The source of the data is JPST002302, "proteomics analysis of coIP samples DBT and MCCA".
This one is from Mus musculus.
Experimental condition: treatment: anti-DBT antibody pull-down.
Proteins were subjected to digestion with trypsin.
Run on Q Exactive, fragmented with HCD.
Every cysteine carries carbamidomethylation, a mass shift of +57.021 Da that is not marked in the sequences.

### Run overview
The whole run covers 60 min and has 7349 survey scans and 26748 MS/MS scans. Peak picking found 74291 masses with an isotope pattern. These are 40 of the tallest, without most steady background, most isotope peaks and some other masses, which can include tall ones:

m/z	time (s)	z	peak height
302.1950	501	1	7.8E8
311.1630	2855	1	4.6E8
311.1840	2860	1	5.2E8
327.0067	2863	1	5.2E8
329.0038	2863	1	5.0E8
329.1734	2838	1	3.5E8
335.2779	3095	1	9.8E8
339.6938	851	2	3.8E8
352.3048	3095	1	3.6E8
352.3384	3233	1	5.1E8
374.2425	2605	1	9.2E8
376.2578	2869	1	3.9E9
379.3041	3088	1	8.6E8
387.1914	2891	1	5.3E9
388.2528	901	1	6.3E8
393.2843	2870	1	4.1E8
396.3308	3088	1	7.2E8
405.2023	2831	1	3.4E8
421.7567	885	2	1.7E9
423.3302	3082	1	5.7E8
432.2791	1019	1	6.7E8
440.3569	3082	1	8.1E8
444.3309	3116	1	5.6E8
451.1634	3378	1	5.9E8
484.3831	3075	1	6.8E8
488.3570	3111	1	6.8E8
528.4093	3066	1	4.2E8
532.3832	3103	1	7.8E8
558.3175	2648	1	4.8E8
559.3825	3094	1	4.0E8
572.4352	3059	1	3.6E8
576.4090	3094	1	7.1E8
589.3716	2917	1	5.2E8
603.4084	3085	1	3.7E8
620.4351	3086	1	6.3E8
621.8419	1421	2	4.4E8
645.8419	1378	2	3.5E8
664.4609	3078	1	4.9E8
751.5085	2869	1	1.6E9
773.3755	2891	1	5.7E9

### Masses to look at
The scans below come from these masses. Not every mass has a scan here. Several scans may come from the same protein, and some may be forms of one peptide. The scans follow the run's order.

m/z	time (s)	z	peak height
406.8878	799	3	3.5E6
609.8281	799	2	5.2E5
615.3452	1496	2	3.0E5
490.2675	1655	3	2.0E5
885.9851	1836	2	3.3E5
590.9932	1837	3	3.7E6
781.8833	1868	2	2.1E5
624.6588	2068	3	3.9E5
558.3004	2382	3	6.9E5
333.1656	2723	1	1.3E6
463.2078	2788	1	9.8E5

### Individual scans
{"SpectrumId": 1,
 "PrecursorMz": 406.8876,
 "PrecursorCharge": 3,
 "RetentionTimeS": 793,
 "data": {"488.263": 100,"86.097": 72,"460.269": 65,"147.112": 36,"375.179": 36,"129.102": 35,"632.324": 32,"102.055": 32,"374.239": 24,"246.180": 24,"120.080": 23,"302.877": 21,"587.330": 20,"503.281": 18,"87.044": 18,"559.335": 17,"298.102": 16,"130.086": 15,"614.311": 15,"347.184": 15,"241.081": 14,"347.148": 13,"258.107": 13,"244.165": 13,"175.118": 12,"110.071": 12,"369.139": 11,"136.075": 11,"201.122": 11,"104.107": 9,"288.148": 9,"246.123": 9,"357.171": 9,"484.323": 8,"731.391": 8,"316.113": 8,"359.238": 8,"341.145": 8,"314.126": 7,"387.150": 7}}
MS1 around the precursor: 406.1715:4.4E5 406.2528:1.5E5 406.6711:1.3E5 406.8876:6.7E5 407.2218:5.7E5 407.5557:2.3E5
Likeliest peptide: RMSLVEEGAVK [confident, 99%]
Source protein: Glycogen phosphorylase, muscle form (Pygm, Q9WUB3)
Matched peaks:
* 147.112 = y1
* 246.180 = y2
* 374.239 = y4
* 503.281 = y5
* 632.324 = y6
* 731.391 = y7
* 288.148 = b2
* 375.179 = b3
* 488.263 = b4
* 587.330 = b5
* 129.102 = y1-H2O
* 130.086 = y1-NH3
* 614.311 = y6-H2O
* 357.171 = b3-H2O
* 347.184 = a3
* 460.269 = a4
* 559.335 = a5
* 201.122 = int(SL)
* 258.107 = int(EGA)
* 298.102 = int(EEG-H2O)
* 316.113 = int(EEG)
* 387.150 = int(EEGA)
* 86.097 = immonium L/I
* 102.055 = immonium E

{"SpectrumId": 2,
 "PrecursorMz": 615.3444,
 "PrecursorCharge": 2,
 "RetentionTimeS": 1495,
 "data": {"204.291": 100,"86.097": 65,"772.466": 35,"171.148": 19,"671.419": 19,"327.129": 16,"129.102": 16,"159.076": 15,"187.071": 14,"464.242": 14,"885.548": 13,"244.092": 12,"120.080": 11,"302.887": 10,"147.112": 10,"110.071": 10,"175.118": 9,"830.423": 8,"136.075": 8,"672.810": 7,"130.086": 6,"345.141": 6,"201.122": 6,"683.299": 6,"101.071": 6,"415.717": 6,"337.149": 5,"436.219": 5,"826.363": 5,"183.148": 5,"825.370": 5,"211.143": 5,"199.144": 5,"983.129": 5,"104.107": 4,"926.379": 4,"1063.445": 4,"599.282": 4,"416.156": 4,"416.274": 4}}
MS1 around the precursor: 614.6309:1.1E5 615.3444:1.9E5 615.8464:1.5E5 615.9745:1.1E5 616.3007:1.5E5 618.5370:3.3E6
Likeliest peptide: DAGTITGLNVLR [confident, 99%]
Source protein: Heat shock-related 70 kDa protein 2 (Hspa2, P17156)
Matched peaks:
* 175.118 = y1
* 671.419 = y6
* 772.466 = y7
* 885.548 = y8
* 187.071 = b2
* 244.092 = b3
* 345.141 = b4
* 327.129 = b4-H2O
* 159.076 = a2
* 86.097 = immonium L/I

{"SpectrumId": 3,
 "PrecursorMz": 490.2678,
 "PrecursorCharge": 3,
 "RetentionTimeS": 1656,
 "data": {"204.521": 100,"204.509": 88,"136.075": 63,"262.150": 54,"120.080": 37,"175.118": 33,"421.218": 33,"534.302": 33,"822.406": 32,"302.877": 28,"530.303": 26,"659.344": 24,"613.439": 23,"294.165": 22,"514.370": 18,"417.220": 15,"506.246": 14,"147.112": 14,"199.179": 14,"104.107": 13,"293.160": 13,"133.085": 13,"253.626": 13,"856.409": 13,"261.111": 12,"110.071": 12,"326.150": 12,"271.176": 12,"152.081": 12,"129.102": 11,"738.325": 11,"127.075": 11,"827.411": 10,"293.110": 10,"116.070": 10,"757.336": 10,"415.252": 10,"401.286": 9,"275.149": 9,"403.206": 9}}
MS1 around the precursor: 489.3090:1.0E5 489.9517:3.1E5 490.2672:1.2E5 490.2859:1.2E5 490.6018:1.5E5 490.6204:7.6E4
Likeliest peptide: [+42.0106]-HLQIIYEINQR [fairly confident, 85%]
Source protein: Glycogen phosphorylase, muscle form (Pygm, Q9WUB3)
Matched peaks:
* 175.118 = y1
* 417.220 = y3
* 530.303 = y4
* 659.344 = y5
* 822.406 = y6
* 293.160 = b2
* 421.218 = b3
* 534.302 = b4
* 275.149 = b2-H2O
* 403.206 = b3-H2O
* 152.081 = a1
* 110.071 = immonium H
* 136.075 = immonium Y

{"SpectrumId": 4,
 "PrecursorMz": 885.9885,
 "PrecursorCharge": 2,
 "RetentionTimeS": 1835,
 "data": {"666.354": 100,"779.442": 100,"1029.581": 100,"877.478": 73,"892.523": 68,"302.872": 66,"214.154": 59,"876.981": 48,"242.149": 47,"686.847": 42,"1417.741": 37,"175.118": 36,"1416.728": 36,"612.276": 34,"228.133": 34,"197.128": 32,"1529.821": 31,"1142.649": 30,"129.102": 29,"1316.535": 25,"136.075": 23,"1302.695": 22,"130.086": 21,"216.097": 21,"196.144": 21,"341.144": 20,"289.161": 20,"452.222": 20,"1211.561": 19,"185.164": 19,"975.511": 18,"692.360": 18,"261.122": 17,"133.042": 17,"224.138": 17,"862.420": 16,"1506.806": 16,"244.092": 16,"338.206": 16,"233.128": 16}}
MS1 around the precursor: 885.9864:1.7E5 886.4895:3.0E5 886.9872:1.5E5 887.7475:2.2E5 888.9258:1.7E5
Likeliest peptide: QLLNCLHIITLYNR [confident, 99%]
Source protein: Glycogen phosphorylase, muscle form (Pygm, Q9WUB3) (or a close relative)
Matched peaks:
* 175.118 = y1
* 289.161 = y2
* 452.222 = y3
* 666.354 = y5
* 779.442 = y6
* 892.523 = y7
* 1029.581 = y8
* 1302.695 = y10
* 1416.728 = y11
* 1529.821 = y12
* 242.149 = b2
* 224.138 = b2-H2O
* 338.206 = b3-NH3
* 612.276 = b5-NH3
* 862.420 = b7-NH3
* 975.511 = b8-NH3
* 214.154 = a2
* 876.981 = prec-H2O^2
* 877.478 = prec-NH3^2
* 228.133 = int(LN)
* 133.042 = immonium C(cam)
* 136.075 = immonium Y
* 1417.741 = y11 iso1

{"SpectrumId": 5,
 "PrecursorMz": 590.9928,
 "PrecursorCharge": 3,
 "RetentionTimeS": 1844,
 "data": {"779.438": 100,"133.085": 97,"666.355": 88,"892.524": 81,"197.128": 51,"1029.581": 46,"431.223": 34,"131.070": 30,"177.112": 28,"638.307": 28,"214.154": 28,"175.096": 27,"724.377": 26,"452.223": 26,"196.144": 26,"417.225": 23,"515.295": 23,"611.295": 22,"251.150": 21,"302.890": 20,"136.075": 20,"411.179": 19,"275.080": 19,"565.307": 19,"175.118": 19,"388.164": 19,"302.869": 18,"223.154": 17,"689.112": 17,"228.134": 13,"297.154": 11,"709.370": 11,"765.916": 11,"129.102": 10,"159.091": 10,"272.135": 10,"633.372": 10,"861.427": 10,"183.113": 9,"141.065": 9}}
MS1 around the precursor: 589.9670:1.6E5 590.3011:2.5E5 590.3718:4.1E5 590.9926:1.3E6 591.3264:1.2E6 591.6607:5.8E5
The same neutral mass as scan 4, at another charge and at about the same time. Recurring here: that scan's y1, y3, y5, y6, y7 and y8.
Likeliest peptide: QLLNCLHIITLYNR [confident, 99%]
Source protein: Glycogen phosphorylase, muscle form (Pygm, Q9WUB3) (or a close relative)
Matched peaks:
* 175.118 = y1
* 452.223 = y3
* 565.307 = y4
* 666.355 = y5
* 779.438 = y6
* 892.524 = y7
* 1029.581 = y8
* 515.295 = y8^2
* 272.135 = y2-NH3
* 611.295 = b5-H2O
* 724.377 = b6-H2O
* 431.223 = b7-H2O^2
* 214.154 = a2
* 223.154 = int(LH-CO)
* 228.134 = int(LN)
* 251.150 = int(LH)
* 275.080 = int(NC)
* 388.164 = int(LNC)
* 411.179 = int(CLH)
* 136.075 = immonium Y

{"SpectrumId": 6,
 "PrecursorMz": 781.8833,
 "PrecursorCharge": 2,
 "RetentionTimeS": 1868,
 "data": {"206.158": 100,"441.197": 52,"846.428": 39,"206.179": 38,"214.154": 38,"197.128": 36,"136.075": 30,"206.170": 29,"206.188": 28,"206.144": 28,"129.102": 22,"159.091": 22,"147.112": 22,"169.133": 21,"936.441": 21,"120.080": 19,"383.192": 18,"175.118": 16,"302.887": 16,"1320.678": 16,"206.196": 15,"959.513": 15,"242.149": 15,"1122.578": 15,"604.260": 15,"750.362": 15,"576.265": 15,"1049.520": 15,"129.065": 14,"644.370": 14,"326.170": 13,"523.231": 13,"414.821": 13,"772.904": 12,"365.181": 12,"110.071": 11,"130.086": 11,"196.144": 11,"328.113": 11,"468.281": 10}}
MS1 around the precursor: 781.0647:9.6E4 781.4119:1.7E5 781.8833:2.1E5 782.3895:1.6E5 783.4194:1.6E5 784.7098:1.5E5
Likeliest peptide: [+26.0157]-IGEDYISDLDQLR [fairly confident, 90%]
Source protein: Glycogen phosphorylase, muscle form (Pygm, Q9WUB3)
Matched peaks:
* 175.118 = y1
* 644.370 = y5
* 846.428 = y7
* 959.513 = y8
* 1122.578 = y9
* 197.128 = b2
* 326.170 = b3
* 441.197 = b4
* 604.260 = b5
* 169.133 = a2
* 576.265 = a5
* 136.075 = immonium Y

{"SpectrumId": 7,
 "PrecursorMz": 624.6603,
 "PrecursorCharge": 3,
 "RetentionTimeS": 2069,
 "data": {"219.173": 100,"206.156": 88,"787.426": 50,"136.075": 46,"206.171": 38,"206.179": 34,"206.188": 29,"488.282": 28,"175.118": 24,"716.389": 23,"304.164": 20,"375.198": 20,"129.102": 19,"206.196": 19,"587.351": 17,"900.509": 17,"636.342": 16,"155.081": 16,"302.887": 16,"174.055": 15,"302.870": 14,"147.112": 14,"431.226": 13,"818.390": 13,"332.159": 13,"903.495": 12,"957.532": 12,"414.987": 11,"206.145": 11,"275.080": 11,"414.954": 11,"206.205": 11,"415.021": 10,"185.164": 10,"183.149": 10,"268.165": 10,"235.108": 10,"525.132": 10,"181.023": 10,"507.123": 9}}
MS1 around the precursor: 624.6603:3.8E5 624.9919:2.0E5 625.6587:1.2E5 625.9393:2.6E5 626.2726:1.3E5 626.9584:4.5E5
Likeliest peptide: W[+31.9898]LVLCNPGLAEVIAER [fairly confident, 90%]
Source protein: Glycogen phosphorylase, muscle form (Pygm, Q9WUB3)
Matched peaks:
* 175.118 = y1
* 304.164 = y2
* 375.198 = y3
* 488.282 = y4
* 587.351 = y5
* 716.389 = y6
* 787.426 = y7
* 900.509 = y8
* 957.532 = y9
* 332.159 = b2
* 431.226 = b3
* 818.390 = b6
* 268.165 = int(PGL)

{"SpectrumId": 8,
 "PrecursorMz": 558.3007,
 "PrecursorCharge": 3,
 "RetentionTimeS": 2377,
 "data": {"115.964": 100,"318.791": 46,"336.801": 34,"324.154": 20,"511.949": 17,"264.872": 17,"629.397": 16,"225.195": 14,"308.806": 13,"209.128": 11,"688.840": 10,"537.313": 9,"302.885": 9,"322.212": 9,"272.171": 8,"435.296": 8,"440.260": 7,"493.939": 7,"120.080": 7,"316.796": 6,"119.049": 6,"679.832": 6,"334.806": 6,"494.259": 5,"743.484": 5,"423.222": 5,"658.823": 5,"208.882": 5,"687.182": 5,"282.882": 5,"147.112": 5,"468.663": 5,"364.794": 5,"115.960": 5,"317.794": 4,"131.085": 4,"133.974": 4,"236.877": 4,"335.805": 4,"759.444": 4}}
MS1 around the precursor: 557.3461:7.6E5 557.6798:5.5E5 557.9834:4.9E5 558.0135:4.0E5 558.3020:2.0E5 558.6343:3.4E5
Likeliest peptide: VAAKNAVESYTYNIK with an M+2 precursor [doubtful, 35%]
Source protein: Heat shock-related 70 kDa protein 2 (Hspa2, P17156), if the peptide is right
Matched peaks:
* 147.112 = y1
* 537.313 = y4

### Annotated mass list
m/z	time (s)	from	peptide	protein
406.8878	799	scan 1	RMSLVEEGAVK	Pygm
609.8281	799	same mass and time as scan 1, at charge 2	RMSLVEEGAVK	Pygm
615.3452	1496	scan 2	DAGTITGLNVLR	Hspa2
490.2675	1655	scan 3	[+42.0106]-HLQIIYEINQR	Pygm
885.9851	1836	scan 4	QLLNCLHIITLYNR	Pygm (or a close relative)
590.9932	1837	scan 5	QLLNCLHIITLYNR	Pygm (or a close relative)
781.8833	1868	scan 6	[+26.0157]-IGEDYISDLDQLR	Pygm
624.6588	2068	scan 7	W[+31.9898]LVLCNPGLAEVIAER	Pygm
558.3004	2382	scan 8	VAAKNAVESYTYNIK with an M+2 precursor (only a guess)	Hspa2, if the peptide is right
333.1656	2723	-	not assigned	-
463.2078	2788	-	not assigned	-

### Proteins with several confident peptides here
- Scans 1, 3, 4, 5, 6 and 7: 5 peptides of Glycogen phosphorylase, muscle form (Pygm, Q9WUB3). These scans cover residues 400-410, 428-438, 492-520 and 577-590 of its 842 residues. 1 of the peptides could also come from a close relative.